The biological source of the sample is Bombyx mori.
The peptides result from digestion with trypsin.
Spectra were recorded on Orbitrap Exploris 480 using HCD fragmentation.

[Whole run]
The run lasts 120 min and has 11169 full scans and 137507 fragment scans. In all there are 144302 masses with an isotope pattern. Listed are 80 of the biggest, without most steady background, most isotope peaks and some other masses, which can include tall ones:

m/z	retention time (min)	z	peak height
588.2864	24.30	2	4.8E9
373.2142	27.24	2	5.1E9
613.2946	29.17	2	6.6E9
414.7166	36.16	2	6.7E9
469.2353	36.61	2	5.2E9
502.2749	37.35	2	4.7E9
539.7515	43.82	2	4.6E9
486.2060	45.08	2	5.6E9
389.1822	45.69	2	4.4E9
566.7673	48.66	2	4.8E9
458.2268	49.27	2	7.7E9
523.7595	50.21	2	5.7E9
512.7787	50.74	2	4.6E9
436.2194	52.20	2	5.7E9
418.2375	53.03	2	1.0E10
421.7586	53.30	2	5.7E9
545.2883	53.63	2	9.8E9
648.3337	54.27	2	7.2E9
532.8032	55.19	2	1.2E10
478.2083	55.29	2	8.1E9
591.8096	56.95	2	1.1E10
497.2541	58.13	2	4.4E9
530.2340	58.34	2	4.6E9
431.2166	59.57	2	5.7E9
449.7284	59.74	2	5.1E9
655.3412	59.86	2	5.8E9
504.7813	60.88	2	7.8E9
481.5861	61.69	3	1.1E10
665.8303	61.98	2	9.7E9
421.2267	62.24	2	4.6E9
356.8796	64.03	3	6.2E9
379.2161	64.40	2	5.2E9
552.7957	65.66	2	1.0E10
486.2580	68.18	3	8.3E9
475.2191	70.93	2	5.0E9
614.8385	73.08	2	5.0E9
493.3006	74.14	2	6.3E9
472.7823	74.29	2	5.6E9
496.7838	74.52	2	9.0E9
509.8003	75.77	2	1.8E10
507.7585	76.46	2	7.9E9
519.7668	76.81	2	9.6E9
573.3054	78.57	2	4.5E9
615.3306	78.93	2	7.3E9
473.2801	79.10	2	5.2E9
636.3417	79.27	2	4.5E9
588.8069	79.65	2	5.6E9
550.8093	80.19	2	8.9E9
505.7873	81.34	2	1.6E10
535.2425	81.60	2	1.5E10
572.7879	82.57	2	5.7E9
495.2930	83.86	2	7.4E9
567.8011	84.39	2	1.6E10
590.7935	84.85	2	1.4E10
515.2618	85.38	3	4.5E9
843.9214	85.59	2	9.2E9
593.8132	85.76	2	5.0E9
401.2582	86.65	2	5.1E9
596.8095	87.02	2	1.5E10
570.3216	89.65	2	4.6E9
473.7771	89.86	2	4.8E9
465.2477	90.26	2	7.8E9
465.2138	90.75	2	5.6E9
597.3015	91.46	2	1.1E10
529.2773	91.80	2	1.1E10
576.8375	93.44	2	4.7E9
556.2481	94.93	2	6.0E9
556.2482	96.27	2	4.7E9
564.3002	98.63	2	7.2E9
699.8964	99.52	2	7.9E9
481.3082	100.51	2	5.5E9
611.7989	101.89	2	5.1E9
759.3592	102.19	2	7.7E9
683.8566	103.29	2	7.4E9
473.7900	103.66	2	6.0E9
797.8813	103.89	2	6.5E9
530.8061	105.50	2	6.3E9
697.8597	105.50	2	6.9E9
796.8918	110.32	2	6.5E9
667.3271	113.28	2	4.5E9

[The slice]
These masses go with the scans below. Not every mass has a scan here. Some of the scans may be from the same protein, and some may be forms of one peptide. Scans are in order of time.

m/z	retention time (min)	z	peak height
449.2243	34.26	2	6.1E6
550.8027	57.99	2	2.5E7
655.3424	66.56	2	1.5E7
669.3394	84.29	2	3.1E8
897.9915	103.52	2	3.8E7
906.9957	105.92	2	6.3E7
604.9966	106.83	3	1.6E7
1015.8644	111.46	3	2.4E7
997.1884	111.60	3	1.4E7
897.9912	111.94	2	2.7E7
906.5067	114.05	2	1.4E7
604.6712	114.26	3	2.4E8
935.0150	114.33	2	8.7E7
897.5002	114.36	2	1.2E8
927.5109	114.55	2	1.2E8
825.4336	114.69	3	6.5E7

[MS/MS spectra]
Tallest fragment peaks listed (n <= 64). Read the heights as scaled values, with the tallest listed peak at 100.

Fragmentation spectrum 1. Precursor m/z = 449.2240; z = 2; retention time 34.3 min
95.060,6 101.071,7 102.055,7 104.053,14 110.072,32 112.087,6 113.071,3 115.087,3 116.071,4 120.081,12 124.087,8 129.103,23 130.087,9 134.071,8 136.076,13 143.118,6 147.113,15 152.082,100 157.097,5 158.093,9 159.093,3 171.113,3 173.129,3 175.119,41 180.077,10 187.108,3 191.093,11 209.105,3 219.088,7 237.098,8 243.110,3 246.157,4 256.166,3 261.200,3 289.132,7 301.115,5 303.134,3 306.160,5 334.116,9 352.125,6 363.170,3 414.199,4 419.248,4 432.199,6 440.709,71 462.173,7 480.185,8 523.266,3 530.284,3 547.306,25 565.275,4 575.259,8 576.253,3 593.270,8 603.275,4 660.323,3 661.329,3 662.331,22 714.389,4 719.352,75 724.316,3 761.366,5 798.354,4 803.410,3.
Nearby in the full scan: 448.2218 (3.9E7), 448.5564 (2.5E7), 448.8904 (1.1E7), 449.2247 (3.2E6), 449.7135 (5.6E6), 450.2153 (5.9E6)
Fragment annotation: nothing assigned
Candidate sequences: not identified

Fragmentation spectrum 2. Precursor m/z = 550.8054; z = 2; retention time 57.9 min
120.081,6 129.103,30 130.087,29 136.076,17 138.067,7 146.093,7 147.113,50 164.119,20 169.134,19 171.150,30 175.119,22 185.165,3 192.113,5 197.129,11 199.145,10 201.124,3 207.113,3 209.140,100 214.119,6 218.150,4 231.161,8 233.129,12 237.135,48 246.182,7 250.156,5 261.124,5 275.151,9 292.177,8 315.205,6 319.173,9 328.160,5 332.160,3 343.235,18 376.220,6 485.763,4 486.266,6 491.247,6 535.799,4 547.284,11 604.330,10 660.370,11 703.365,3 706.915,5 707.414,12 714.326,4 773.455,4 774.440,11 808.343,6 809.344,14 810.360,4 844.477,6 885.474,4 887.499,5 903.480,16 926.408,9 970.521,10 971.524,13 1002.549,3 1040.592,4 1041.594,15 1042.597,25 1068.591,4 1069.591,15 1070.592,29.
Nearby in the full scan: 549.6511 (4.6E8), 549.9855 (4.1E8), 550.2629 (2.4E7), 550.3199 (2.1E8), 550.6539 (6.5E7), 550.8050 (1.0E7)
Fragment annotation:
175.119 y(1)
319.173 y(3)
547.284 y(5)
660.370 y(6)
773.455 y(7)
887.499 y(8)
214.119 b(2)
328.160 b(3)
Candidate sequences: {"VNNLIIDGSR": "moderate"}
Source protein: Low molecular mass lipoprotein PBMHPC-21 (P09337), if the peptide is right

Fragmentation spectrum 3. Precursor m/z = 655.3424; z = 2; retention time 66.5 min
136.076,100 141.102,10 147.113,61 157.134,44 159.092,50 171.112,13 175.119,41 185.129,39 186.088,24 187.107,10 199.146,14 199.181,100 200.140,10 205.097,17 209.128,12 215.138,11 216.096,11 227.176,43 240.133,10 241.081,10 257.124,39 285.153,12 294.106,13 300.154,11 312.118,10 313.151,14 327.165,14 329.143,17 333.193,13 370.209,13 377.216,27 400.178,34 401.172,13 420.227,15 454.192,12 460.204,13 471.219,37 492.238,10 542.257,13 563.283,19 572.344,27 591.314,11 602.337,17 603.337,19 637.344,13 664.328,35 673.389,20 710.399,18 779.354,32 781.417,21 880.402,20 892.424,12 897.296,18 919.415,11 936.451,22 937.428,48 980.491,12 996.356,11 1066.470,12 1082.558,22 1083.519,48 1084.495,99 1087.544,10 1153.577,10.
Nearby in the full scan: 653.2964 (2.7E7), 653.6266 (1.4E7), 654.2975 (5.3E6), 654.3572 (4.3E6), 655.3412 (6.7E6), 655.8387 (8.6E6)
Fragment annotation:
175.119 y(1)
377.216 y(3)
492.238 y(4)
563.283 y(5)
664.328 y(6)
936.451 y(9)
1083.519 y(10)
542.257 y(10)²⁺
227.176 b(2)
919.415 y(9)-NH3
460.204 y(9)-NH3²⁺
1066.470 y(10)-NH3
199.181 a(2)
Candidate sequences: {"IIFGTNTADTTR": "very strong"}
Source protein: Low molecular mass lipoprotein PBMHPC-21 (P09337)

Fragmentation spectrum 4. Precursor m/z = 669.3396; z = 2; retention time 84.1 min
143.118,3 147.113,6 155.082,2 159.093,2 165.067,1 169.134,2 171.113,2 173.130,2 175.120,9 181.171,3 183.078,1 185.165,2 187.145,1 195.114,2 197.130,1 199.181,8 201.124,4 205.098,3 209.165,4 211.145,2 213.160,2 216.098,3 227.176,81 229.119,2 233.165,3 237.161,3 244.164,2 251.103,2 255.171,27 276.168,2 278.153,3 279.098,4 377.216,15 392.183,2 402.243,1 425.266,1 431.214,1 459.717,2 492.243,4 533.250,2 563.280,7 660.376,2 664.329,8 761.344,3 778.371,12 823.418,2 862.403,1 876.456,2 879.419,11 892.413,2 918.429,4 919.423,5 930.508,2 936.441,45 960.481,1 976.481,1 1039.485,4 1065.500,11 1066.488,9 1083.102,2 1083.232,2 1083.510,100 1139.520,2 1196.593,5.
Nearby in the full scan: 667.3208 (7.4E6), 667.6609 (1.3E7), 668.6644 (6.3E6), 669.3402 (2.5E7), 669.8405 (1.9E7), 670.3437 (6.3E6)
Against scan 3, this peptide measures about 27.99 Da heavier. Shared peaks include scan 3's y(1), y(3), y(4), y(5), y(6), y(9) and y(10). Moved by the same mass: that scan's b(2) to 255.171.
Fragment annotation:
175.120 y(1)
276.168 y(2)
377.216 y(3)
492.243 y(4)
563.280 y(5)
664.329 y(6)
778.371 y(7)
879.419 y(8)
936.441 y(9)
1083.510 y(10)
1196.593 y(11)
255.171 b(2)
402.243 b(3)
761.344 y(7)-NH3
918.429 y(9)-H2O
919.423 y(9)-NH3
459.717 y(9)-H2O²⁺
1065.500 y(10)-H2O
1066.488 y(10)-NH3
533.250 y(10)-H2O²⁺
237.161 b(2)-H2O
227.176 a(2)
205.098 int FG
216.098 int TN
Candidate sequences: {"(+27.99)-IIFGTNTADTTR": "moderate"}
Source protein: Low molecular mass lipoprotein PBMHPC-21 (P09337), if the peptide is right

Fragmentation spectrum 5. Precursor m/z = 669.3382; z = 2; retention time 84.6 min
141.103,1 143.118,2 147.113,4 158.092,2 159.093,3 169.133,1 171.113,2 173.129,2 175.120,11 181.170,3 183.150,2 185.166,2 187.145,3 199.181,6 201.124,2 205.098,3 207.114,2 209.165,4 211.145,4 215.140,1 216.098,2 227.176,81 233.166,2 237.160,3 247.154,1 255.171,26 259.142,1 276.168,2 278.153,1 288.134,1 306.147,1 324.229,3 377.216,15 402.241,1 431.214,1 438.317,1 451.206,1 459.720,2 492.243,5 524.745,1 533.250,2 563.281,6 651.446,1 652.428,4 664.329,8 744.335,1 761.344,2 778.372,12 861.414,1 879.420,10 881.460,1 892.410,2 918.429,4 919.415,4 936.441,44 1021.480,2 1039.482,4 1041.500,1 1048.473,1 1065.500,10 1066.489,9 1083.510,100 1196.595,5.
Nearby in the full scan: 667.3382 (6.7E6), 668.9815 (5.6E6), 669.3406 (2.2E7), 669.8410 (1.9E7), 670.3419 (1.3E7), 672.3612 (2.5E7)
Against scan 3, the neutral mass is about 27.99 Da heavier. Shared peaks include scan 3's y(1), y(3), y(4), y(5), y(6), y(9) and y(10). Moved by the same mass: scan 3's b(2) to 255.171.
Fragment annotation:
175.120 y(1)
276.168 y(2)
377.216 y(3)
492.243 y(4)
563.281 y(5)
664.329 y(6)
778.372 y(7)
879.420 y(8)
936.441 y(9)
1083.510 y(10)
1196.595 y(11)
255.171 b(2)
402.241 b(3)
158.092 y(1)-NH3
259.142 y(2)-NH3
761.344 y(7)-NH3
861.414 y(8)-H2O
918.429 y(9)-H2O
919.415 y(9)-NH3
459.720 y(9)-H2O²⁺
1065.500 y(10)-H2O
1066.489 y(10)-NH3
533.250 y(10)-H2O²⁺
237.160 b(2)-H2O
227.176 a(2)
205.098 int FG
216.098 int TN
288.134 int FGT-H2O
306.147 int FGT
Candidate sequences: {"(+27.99)-IIFGTNTADTTR": "moderate"}
Source protein: Low molecular mass lipoprotein PBMHPC-21 (P09337), if the peptide is right

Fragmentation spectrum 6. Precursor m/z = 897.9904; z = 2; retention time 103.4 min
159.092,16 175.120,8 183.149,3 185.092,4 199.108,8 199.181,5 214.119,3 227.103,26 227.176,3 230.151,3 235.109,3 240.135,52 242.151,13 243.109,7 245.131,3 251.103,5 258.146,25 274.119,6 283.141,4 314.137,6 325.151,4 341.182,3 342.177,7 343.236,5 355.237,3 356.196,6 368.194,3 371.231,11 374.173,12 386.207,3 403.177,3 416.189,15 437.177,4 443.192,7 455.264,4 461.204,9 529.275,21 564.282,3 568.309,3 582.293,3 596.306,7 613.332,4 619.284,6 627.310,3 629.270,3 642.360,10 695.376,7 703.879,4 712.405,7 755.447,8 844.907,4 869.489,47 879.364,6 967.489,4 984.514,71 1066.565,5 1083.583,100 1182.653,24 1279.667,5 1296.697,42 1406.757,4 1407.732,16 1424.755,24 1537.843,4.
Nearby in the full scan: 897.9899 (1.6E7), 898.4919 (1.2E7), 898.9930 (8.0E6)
Fragment annotation:
175.120 y(1)
984.514 y(9)
1083.583 y(10)
1182.653 y(11)
1296.697 y(12)
1424.755 y(13)
1537.843 y(14)
869.489 y(16)²⁺
258.146 b(3)
371.231 b(4)
613.332 b(6)
712.405 b(7)
416.189 y(4)-H2O
529.275 y(5)-H2O
642.360 y(6)-H2O
755.447 y(7)-H2O
967.489 y(9)-NH3
1066.565 y(10)-NH3
1279.667 y(12)-NH3
1406.757 y(13)-H2O
1407.732 y(13)-NH3
703.879 y(13)-H2O²⁺
240.135 b(3)-H2O
596.306 b(6)-NH3
695.376 b(7)-NH3
230.151 a(3)
343.236 a(4)
199.181 int II-CO
214.119 int NV
227.176 int II
242.151 int IQ
243.109 int QN
325.151 int N(-17.03)NL
342.177 int QNV
355.237 int IIQ
356.196 int IQN
455.264 int IQNV
Candidate sequences: {"GSIIQNVVN(-17.03)NLIIDGSR": "very weak", "GSIIQNVVNN(-17.03)LIIDGSR": "very weak"}
Localization is not certain.
Source protein: Low molecular mass lipoprotein PBMHPC-21 (P09337), if the peptide is right

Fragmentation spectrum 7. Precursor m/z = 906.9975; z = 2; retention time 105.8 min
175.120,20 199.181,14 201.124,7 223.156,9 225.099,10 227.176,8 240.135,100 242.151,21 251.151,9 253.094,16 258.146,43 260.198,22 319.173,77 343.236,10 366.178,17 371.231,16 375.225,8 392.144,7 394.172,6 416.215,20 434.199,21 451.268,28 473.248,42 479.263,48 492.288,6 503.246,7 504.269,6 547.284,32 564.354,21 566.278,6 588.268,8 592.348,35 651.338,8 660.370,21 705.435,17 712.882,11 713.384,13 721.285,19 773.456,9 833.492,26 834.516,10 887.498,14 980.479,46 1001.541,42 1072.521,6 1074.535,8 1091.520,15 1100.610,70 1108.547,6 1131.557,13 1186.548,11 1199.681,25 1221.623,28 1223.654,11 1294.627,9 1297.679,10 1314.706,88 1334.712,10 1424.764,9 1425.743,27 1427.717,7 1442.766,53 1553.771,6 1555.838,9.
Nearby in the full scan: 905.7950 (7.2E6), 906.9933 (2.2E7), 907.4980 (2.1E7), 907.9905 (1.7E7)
Fragment annotation:
175.120 y(1)
319.173 y(3)
434.199 y(4)
547.284 y(5)
660.370 y(6)
773.456 y(7)
887.498 y(8)
1001.541 y(9)
1100.610 y(10)
1199.681 y(11)
1314.706 y(12)
1442.766 y(13)
1555.838 y(14)
258.146 b(3)
371.231 b(4)
713.384 b(7)
1297.679 y(12)-NH3
1424.764 y(13)-H2O
1425.743 y(13)-NH3
712.882 y(13)-H2O²⁺
240.135 b(3)-H2O
343.236 a(4)
199.181 int II-CO
201.124 int SI
227.176 int II
242.151 int IQ
Candidate sequences: {"GSIIQN(+0.98)VVNNLIIDGSR": "very strong"}
Source protein: Low molecular mass lipoprotein PBMHPC-21 (P09337)

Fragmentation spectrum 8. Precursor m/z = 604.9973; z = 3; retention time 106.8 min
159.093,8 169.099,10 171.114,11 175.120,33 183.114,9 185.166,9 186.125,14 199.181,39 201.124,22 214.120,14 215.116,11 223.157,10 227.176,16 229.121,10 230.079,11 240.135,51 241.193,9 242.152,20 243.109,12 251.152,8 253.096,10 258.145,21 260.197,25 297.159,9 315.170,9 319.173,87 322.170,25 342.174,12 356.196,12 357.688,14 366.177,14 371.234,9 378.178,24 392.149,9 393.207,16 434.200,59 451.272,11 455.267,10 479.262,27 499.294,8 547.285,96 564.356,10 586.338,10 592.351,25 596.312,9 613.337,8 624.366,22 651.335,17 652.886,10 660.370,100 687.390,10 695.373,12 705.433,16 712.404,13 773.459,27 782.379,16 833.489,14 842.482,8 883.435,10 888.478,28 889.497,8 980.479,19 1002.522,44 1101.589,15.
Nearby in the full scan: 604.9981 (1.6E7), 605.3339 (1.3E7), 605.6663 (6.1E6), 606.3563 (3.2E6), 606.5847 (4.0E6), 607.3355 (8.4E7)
Same neutral mass as scan 7, at another charge. A modification may sit on another residue here, which would move the fragments between the two sites. Recurring here: scan 7's b(3), b(4), y(1), y(3), y(4), y(5), y(6) and y(7).
Fragment annotation:
175.120 y(1)
319.173 y(3)
434.200 y(4)
547.285 y(5)
660.370 y(6)
773.459 y(7)
888.478 y(8)
1002.522 y(9)
1101.589 y(10)
258.145 b(3)
371.234 b(4)
499.294 b(5)
613.337 b(6)
712.404 b(7)
322.170 y(6)-NH3²⁺
240.135 b(3)-H2O
596.312 b(6)-NH3
695.373 b(7)-NH3
183.114 int SI-H2O
186.125 int NV-CO
199.181 int II-CO
201.124 int SI
214.120 int NV
215.116 int QN-CO
227.176 int II
229.121 int N(+0.98)L
230.079 int NN(+0.98)
242.152 int IQ
243.109 int QN
356.196 int IQN
455.267 int IQNV
Candidate sequences: {"GSIIQNVVNN(+0.98)LIIDGSR": "strong", "GSIIQNVVN(+0.98)NLIIDGSR": "very weak"}
Localization is not certain.
Source protein: Low molecular mass lipoprotein PBMHPC-21 (P09337)

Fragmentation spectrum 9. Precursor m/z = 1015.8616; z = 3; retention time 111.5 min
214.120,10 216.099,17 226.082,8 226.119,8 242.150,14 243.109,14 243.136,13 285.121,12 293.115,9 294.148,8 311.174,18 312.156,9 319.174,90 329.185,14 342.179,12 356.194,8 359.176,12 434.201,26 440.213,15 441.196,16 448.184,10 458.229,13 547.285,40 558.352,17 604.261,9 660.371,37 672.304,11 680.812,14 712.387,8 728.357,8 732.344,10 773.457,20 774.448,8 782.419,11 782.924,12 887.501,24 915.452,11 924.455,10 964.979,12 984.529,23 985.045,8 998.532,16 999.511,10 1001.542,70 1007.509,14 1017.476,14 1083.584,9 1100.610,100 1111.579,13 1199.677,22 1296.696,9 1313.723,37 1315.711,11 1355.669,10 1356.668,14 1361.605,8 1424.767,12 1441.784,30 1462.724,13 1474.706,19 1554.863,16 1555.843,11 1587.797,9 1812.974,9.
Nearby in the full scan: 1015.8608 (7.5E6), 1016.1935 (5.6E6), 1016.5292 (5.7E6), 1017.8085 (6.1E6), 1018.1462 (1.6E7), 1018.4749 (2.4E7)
Against scan 7, this peptide measures about 1232.58 Da heavier. Recurring here: scan 7's y(4), y(5), y(6), y(7), y(8), y(9), y(10) and y(11).
Fragment annotation:
319.174 y(3)
434.201 y(4)
547.285 y(5)
660.371 y(6)
773.457 y(7)
887.501 y(8)
1001.542 y(9)
1100.610 y(10)
1199.677 y(11)
1313.723 y(12)
1441.784 y(13)
1554.863 y(14)
216.099 b(2)
329.185 b(3)
458.229 b(4)
1083.584 y(10)-NH3
1296.696 y(12)-NH3
1424.767 y(13)-NH3
712.387 y(13)-H2O²⁺
311.174 b(3)-H2O
312.156 b(3)-NH3
440.213 b(4)-H2O
441.196 b(4)-NH3
604.261 b(5)-NH3
1361.605 b(12)-NH3
680.812 b(12)-H2O²⁺
964.979 b(17)-NH3²⁺
214.120 int NV
242.150 int IQ
243.109 int NQ
243.136 int LE
293.115 int EY
342.179 int QNV
356.194 int IQN
Candidate sequences: {"QSLEYENQGK(+57.02)GSIIQNVVNNLIIDGSR": "moderate", "QSLEYE(+57.02)NQGKGSIIQNVVNNLIIDGSR": "very weak"}
Localization is not certain.
Source protein: Low molecular mass lipoprotein PBMHPC-21 (P09337), if the peptide is right

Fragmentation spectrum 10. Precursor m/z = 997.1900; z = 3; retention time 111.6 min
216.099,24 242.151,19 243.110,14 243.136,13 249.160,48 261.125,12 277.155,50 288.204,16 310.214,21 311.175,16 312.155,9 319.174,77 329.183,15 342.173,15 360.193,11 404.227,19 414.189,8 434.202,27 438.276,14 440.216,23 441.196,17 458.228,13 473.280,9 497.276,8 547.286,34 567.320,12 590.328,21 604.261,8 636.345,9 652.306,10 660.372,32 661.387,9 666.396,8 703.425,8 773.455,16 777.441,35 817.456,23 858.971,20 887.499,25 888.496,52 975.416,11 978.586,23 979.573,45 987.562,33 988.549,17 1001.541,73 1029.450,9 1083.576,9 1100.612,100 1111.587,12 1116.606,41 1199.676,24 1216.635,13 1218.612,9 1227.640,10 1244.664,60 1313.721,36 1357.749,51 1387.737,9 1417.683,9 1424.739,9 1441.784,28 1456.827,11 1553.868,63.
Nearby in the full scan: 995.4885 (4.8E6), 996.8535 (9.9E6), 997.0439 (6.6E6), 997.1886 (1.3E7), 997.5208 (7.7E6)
Fragment annotation:
319.174 y(3)
434.202 y(4)
547.286 y(5)
660.372 y(6)
773.455 y(7)
887.499 y(8)
1001.541 y(9)
1100.612 y(10)
1199.676 y(11)
1313.721 y(12)
1441.784 y(13)
216.099 b(2)
329.183 b(3)
458.228 b(4)
1083.576 y(10)-NH3
311.175 b(3)-H2O
312.155 b(3)-NH3
440.216 b(4)-H2O
441.196 b(4)-NH3
604.261 b(5)-NH3
975.416 b(8)-NH3
652.306 b(12)-H2O²⁺
242.151 int IQ
243.110 int NQ
243.136 int LE
888.496 y(8) M+1
Candidate sequences: {"QSLEYENQGKGSIIQNVVNNLIIDGSR selected as M+1": "very strong"}
Source protein: Low molecular mass lipoprotein PBMHPC-21 (P09337)

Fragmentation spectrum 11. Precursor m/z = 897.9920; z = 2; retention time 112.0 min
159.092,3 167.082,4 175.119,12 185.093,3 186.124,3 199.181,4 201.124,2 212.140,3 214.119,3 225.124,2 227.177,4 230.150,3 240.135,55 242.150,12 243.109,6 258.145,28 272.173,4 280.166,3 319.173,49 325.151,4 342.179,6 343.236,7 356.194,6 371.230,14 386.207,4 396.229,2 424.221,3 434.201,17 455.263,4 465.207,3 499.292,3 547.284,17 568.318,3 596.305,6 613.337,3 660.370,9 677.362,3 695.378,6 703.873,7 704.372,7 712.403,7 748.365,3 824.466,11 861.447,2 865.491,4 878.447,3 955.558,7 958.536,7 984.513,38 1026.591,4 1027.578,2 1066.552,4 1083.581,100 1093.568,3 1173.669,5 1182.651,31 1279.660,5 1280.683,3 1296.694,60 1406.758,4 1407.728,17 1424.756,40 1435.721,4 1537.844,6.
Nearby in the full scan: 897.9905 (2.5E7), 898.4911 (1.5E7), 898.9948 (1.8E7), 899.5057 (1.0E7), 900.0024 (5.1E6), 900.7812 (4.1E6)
Fragment annotation:
175.119 y(1)
319.173 y(3)
434.201 y(4)
547.284 y(5)
660.370 y(6)
984.513 y(9)
1083.581 y(10)
1182.651 y(11)
1296.694 y(12)
1424.756 y(13)
1537.844 y(14)
258.145 b(3)
371.230 b(4)
499.292 b(5)
613.337 b(6)
712.403 b(7)
1066.552 y(10)-NH3
1279.660 y(12)-NH3
1407.728 y(13)-NH3
703.873 y(13)-H2O²⁺
704.372 y(13)-NH3²⁺
240.135 b(3)-H2O
596.305 b(6)-NH3
695.378 b(7)-NH3
230.150 a(3)
343.236 a(4)
186.124 int NV-CO
199.181 int II-CO
201.124 int SI
214.119 int NV
227.177 int II
242.150 int IQ
243.109 int QN
325.151 int NN(-17.03)L
342.179 int QNV
356.194 int IQN
424.221 int VNN(-17.03)L
455.263 int IQNV
Candidate sequences: {"GSIIQNVVNN(-17.03)LIIDGSR": "very weak", "GSIIQNVVN(-17.03)NLIIDGSR": "very weak"}
Localization is not certain.
Source protein: Low molecular mass lipoprotein PBMHPC-21 (P09337), if the peptide is right

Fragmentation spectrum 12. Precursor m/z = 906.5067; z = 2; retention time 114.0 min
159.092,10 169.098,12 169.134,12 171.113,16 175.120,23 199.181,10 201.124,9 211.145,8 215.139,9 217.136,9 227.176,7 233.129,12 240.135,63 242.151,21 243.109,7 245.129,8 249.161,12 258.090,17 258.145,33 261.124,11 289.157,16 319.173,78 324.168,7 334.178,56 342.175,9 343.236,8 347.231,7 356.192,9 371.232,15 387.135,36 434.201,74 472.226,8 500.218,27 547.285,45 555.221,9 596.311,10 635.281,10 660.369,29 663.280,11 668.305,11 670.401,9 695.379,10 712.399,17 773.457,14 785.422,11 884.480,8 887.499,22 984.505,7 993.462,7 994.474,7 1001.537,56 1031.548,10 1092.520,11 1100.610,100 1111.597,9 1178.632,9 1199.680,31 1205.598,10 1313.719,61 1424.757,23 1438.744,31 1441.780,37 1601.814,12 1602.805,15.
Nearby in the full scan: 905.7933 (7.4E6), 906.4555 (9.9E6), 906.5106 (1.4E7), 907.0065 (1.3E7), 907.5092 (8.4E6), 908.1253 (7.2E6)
Against scan 8, this peptide measures about 0.97 Da lighter. Recurring here: scan 8's b(4), b(7), y(1), y(3), y(4), y(5), y(6) and y(7). Moved by the same mass: scan 8's y(8) to 887.499, y(9) to 1001.537, y(10) to 1100.610.
Fragment annotation:
175.120 y(1)
319.173 y(3)
434.201 y(4)
547.285 y(5)
660.369 y(6)
773.457 y(7)
887.499 y(8)
1001.537 y(9)
1100.610 y(10)
1199.680 y(11)
1313.719 y(12)
1441.780 y(13)
258.145 b(3)
371.232 b(4)
712.399 b(7)
984.505 y(9)-NH3
1424.757 y(13)-NH3
240.135 b(3)-H2O
596.311 b(6)-NH3
695.379 b(7)-NH3
343.236 a(4)
199.181 int II-CO
201.124 int SI
227.176 int II
242.151 int IQ
243.109 int QN
356.192 int IQN
Candidate sequences: {"GSIIQNVVNNLIIDGSR": "very strong"}
Source protein: Low molecular mass lipoprotein PBMHPC-21 (P09337)
Further peaks fit a co-eluting peptide: GLYLPAPYEIYPYFFVDSHVISK [z=3] - b(2) 171.113, b(3) 334.178, y(3) 347.231, y(7) 785.422, y(8) 884.480, y(9) 1031.548, y(12) 1438.744, y(13) 1601.814

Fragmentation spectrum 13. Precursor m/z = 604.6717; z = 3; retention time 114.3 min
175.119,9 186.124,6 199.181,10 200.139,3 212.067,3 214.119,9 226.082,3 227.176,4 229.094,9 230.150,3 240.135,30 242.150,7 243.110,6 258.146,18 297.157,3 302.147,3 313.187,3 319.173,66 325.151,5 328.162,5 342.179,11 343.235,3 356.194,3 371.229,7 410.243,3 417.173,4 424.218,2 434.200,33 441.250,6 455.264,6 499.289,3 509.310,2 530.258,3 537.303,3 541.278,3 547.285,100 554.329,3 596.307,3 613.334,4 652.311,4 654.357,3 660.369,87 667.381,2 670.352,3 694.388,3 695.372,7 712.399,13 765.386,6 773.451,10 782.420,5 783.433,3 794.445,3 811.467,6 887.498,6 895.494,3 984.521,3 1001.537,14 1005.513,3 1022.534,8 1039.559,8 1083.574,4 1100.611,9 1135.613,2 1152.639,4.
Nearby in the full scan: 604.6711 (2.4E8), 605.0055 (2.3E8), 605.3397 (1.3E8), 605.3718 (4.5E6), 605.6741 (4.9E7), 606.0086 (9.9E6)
Same neutral mass as scan 12, at another charge and at about the same time. Recurring here: scan 12's y(3), y(4), y(5), y(6), y(7), y(8), y(9) and y(10).
Fragment annotation:
175.119 y(1)
319.173 y(3)
434.200 y(4)
547.285 y(5)
660.369 y(6)
773.451 y(7)
887.498 y(8)
1001.537 y(9)
1100.611 y(10)
258.146 b(3)
371.229 b(4)
499.289 b(5)
613.334 b(6)
712.399 b(7)
811.467 b(8)
1039.559 b(10)
1152.639 b(11)
302.147 y(3)-NH3
417.173 y(4)-NH3
530.258 y(5)-NH3
984.521 y(9)-NH3
1083.574 y(10)-NH3
240.135 b(3)-H2O
596.307 b(6)-NH3
694.388 b(7)-H2O
695.372 b(7)-NH3
794.445 b(8)-NH3
1022.534 b(10)-NH3
1135.613 b(11)-NH3
230.150 a(3)
343.235 a(4)
186.124 int NV-CO
199.181 int II-CO
214.119 int NV
227.176 int II
229.094 int NN
242.150 int IQ
243.110 int QN
313.187 int NVV
328.162 int VNN
342.179 int QNV
356.194 int IQN
441.250 int QNVV
455.264 int IQNV
Candidate sequences: {"GSIIQNVVNNLIIDGSR": "very strong"}
Source protein: Low molecular mass lipoprotein PBMHPC-21 (P09337)

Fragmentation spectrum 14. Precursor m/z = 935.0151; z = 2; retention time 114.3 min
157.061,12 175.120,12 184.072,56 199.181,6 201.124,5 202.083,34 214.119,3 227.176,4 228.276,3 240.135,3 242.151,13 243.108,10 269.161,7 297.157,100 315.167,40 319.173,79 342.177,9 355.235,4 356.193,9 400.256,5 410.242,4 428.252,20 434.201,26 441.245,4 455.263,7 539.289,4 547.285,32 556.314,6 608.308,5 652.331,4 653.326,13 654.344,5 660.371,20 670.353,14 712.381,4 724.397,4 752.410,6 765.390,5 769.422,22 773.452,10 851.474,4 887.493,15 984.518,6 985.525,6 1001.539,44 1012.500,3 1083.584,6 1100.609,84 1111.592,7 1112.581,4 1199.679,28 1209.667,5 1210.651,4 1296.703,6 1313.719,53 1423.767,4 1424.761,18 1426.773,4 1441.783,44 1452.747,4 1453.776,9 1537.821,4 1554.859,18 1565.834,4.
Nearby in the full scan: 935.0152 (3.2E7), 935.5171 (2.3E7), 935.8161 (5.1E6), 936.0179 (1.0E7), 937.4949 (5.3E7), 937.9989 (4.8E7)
Compared with scan 12, this peptide measures about 57.02 Da heavier. Recurring here: that scan's y(6), y(7), y(8), y(9), y(10), y(11), y(12) and y(13). Shifted by that mass: scan 12's b(3) to 315.167, b(4) to 428.252, b(7) to 769.422.
Fragment annotation:
175.120 y(1)
319.173 y(3)
434.201 y(4)
547.285 y(5)
660.371 y(6)
773.452 y(7)
887.493 y(8)
1001.539 y(9)
1100.609 y(10)
1199.679 y(11)
1313.719 y(12)
1441.783 y(13)
1554.859 y(14)
202.083 b(2)
315.167 b(3)
428.252 b(4)
556.314 b(5)
670.353 b(6)
769.422 b(7)
1209.667 b(11)
984.518 y(9)-NH3
1083.584 y(10)-NH3
1296.703 y(12)-NH3
1423.767 y(13)-H2O
1424.761 y(13)-NH3
712.381 y(13)-H2O²⁺
184.072 b(2)-H2O
297.157 b(3)-H2O
410.242 b(4)-H2O
539.289 b(5)-NH3
653.326 b(6)-NH3
851.474 b(8)-NH3
400.256 a(4)
199.181 int II-CO
201.124 int SI
214.119 int NV
227.176 int II
242.151 int IQ
243.108 int QN
342.177 int QNV
355.235 int IIQ
356.193 int IQN
441.245 int QNVV
455.263 int IQNV
985.525 y(9)-NH3 M+1
Candidate sequences: {"(+57.02)-GSIIQNVVNNLIIDGSR": "moderate"}
Source protein: Low molecular mass lipoprotein PBMHPC-21 (P09337), if the peptide is right

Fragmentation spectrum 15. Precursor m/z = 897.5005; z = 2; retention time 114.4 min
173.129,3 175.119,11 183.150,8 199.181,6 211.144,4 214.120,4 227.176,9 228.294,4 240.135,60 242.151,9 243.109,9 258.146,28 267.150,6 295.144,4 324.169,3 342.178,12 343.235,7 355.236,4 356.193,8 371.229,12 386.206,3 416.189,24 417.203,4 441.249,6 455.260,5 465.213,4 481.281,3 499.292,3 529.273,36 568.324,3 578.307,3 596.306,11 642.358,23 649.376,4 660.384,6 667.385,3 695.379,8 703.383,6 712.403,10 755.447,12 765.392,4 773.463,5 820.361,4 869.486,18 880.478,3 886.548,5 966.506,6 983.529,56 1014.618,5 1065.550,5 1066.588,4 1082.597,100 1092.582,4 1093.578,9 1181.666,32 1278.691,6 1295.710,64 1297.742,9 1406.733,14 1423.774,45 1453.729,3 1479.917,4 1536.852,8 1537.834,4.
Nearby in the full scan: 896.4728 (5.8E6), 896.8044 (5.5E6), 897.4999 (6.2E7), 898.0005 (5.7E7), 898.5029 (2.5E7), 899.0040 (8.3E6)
Relative to scan 13, this peptide measures about 18.01 Da lighter. Shared peaks include scan 13's b(3), b(4), b(5), b(7) and y(1). Shifted by that mass: scan 13's y(4) to 416.189, y(5) to 529.273, y(6) to 642.358, y(7) to 755.447, y(8) to 869.486.
Fragment annotation:
175.119 y(1)
416.189 y(4)
529.273 y(5)
642.358 y(6)
755.447 y(7)
869.486 y(8)
983.529 y(9)
1082.597 y(10)
1181.666 y(11)
1295.710 y(12)
1423.774 y(13)
1536.852 y(14)
258.146 b(3)
371.229 b(4)
499.292 b(5)
712.403 b(7)
966.506 y(9)-NH3
1278.691 y(12)-NH3
1406.733 y(13)-NH3
703.383 y(13)-H2O²⁺
240.135 b(3)-H2O
481.281 b(5)-H2O
596.306 b(6)-NH3
695.379 b(7)-NH3
343.235 a(4)
199.181 int II-CO
214.120 int NV
227.176 int II
242.151 int IQ
243.109 int QN
342.178 int QNV
355.236 int IIQ
356.193 int IQN
441.249 int QNVV
455.260 int IQNV
Candidate sequences: {"GSIIQNVVNNLIID(-18.01)GSR": "weak", "GSIIQNVVNNLIIDGS(-18.01)R": "very weak"}
Localization is not certain.
Source protein: Low molecular mass lipoprotein PBMHPC-21 (P09337)

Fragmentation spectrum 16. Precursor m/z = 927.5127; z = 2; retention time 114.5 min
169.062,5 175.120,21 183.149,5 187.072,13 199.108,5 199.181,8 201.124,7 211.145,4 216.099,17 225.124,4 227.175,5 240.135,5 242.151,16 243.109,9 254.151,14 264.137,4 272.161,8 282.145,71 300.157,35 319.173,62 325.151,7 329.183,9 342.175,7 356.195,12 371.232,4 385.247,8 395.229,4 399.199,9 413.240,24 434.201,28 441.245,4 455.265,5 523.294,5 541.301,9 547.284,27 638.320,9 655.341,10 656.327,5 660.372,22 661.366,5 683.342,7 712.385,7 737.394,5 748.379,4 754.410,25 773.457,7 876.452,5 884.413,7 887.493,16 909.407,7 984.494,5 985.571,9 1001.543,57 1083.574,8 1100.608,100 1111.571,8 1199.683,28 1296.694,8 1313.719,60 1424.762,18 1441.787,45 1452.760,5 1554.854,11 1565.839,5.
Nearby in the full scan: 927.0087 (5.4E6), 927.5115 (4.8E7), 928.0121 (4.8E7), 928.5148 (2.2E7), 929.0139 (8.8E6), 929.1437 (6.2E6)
Fragment annotation:
175.120 y(1)
319.173 y(3)
434.201 y(4)
547.284 y(5)
660.372 y(6)
773.457 y(7)
887.493 y(8)
1001.543 y(9)
1100.608 y(10)
1199.683 y(11)
1313.719 y(12)
1441.787 y(13)
1554.854 y(14)
187.072 b(2)
300.157 b(3)
413.240 b(4)
541.301 b(5)
655.341 b(6)
754.410 b(7)
1083.574 y(10)-NH3
1296.694 y(12)-NH3
1424.762 y(13)-NH3
712.385 y(13)-H2O²⁺
169.062 b(2)-H2O
282.145 b(3)-H2O
395.229 b(4)-H2O
523.294 b(5)-H2O
638.320 b(6)-NH3
737.394 b(7)-NH3
272.161 a(3)
385.247 a(4)
199.181 int II-CO
201.124 int SI
227.175 int II
242.151 int IQ
243.109 int QN
356.195 int IQN
441.245 int QNVV
455.265 int IQNV
Candidate sequences: {"(+42.01)-GSIIQNVVNNLIIDGSR": "weak"}
Source protein: Low molecular mass lipoprotein PBMHPC-21 (P09337), if the peptide is right

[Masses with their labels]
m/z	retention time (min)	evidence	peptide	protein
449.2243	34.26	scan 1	no label	-
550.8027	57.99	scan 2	VNNLIIDGSR (uncertain)	Low molecular mass lipoprotein PBMHPC-21 (P09337), if the peptide is right
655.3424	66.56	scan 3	IIFGTNTADTTR	Low molecular mass lipoprotein PBMHPC-21 (P09337)
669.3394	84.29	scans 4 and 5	(+27.99)-IIFGTNTADTTR (uncertain)	Low molecular mass lipoprotein PBMHPC-21 (P09337), if the peptide is right
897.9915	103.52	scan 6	GSIIQNVVN(-17.03)NLIIDGSR (only a guess)	Low molecular mass lipoprotein PBMHPC-21 (P09337), if the peptide is right
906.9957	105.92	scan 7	GSIIQN(+0.98)VVNNLIIDGSR	Low molecular mass lipoprotein PBMHPC-21 (P09337)
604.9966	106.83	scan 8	GSIIQNVVNN(+0.98)LIIDGSR (site uncertain)	Low molecular mass lipoprotein PBMHPC-21 (P09337)
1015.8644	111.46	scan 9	QSLEYENQGK(+57.02)GSIIQNVVNNLIIDGSR (uncertain)	Low molecular mass lipoprotein PBMHPC-21 (P09337), if the peptide is right
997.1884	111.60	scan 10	QSLEYENQGKGSIIQNVVNNLIIDGSR selected as M+1	Low molecular mass lipoprotein PBMHPC-21 (P09337)
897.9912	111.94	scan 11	GSIIQNVVNN(-17.03)LIIDGSR (only a guess)	Low molecular mass lipoprotein PBMHPC-21 (P09337), if the peptide is right
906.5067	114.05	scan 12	GSIIQNVVNNLIIDGSR	Low molecular mass lipoprotein PBMHPC-21 (P09337)
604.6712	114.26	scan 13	GSIIQNVVNNLIIDGSR	Low molecular mass lipoprotein PBMHPC-21 (P09337)
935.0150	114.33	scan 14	(+57.02)-GSIIQNVVNNLIIDGSR (uncertain)	Low molecular mass lipoprotein PBMHPC-21 (P09337), if the peptide is right
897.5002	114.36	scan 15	GSIIQNVVNNLIID(-18.01)GSR (site uncertain)	Low molecular mass lipoprotein PBMHPC-21 (P09337)
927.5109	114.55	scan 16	(+42.01)-GSIIQNVVNNLIIDGSR (only a guess)	Low molecular mass lipoprotein PBMHPC-21 (P09337), if the peptide is right
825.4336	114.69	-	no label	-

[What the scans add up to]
- Scans 3, 7, 8, 10, 12, 13 and 15: 3 peptides of Low molecular mass lipoprotein PBMHPC-21 (P09337). These scans cover residues 52-78 and 191-202 of its 251 residues. Scans 2, 4, 5, 6, 9, 11, 14 and 16 may belong here too.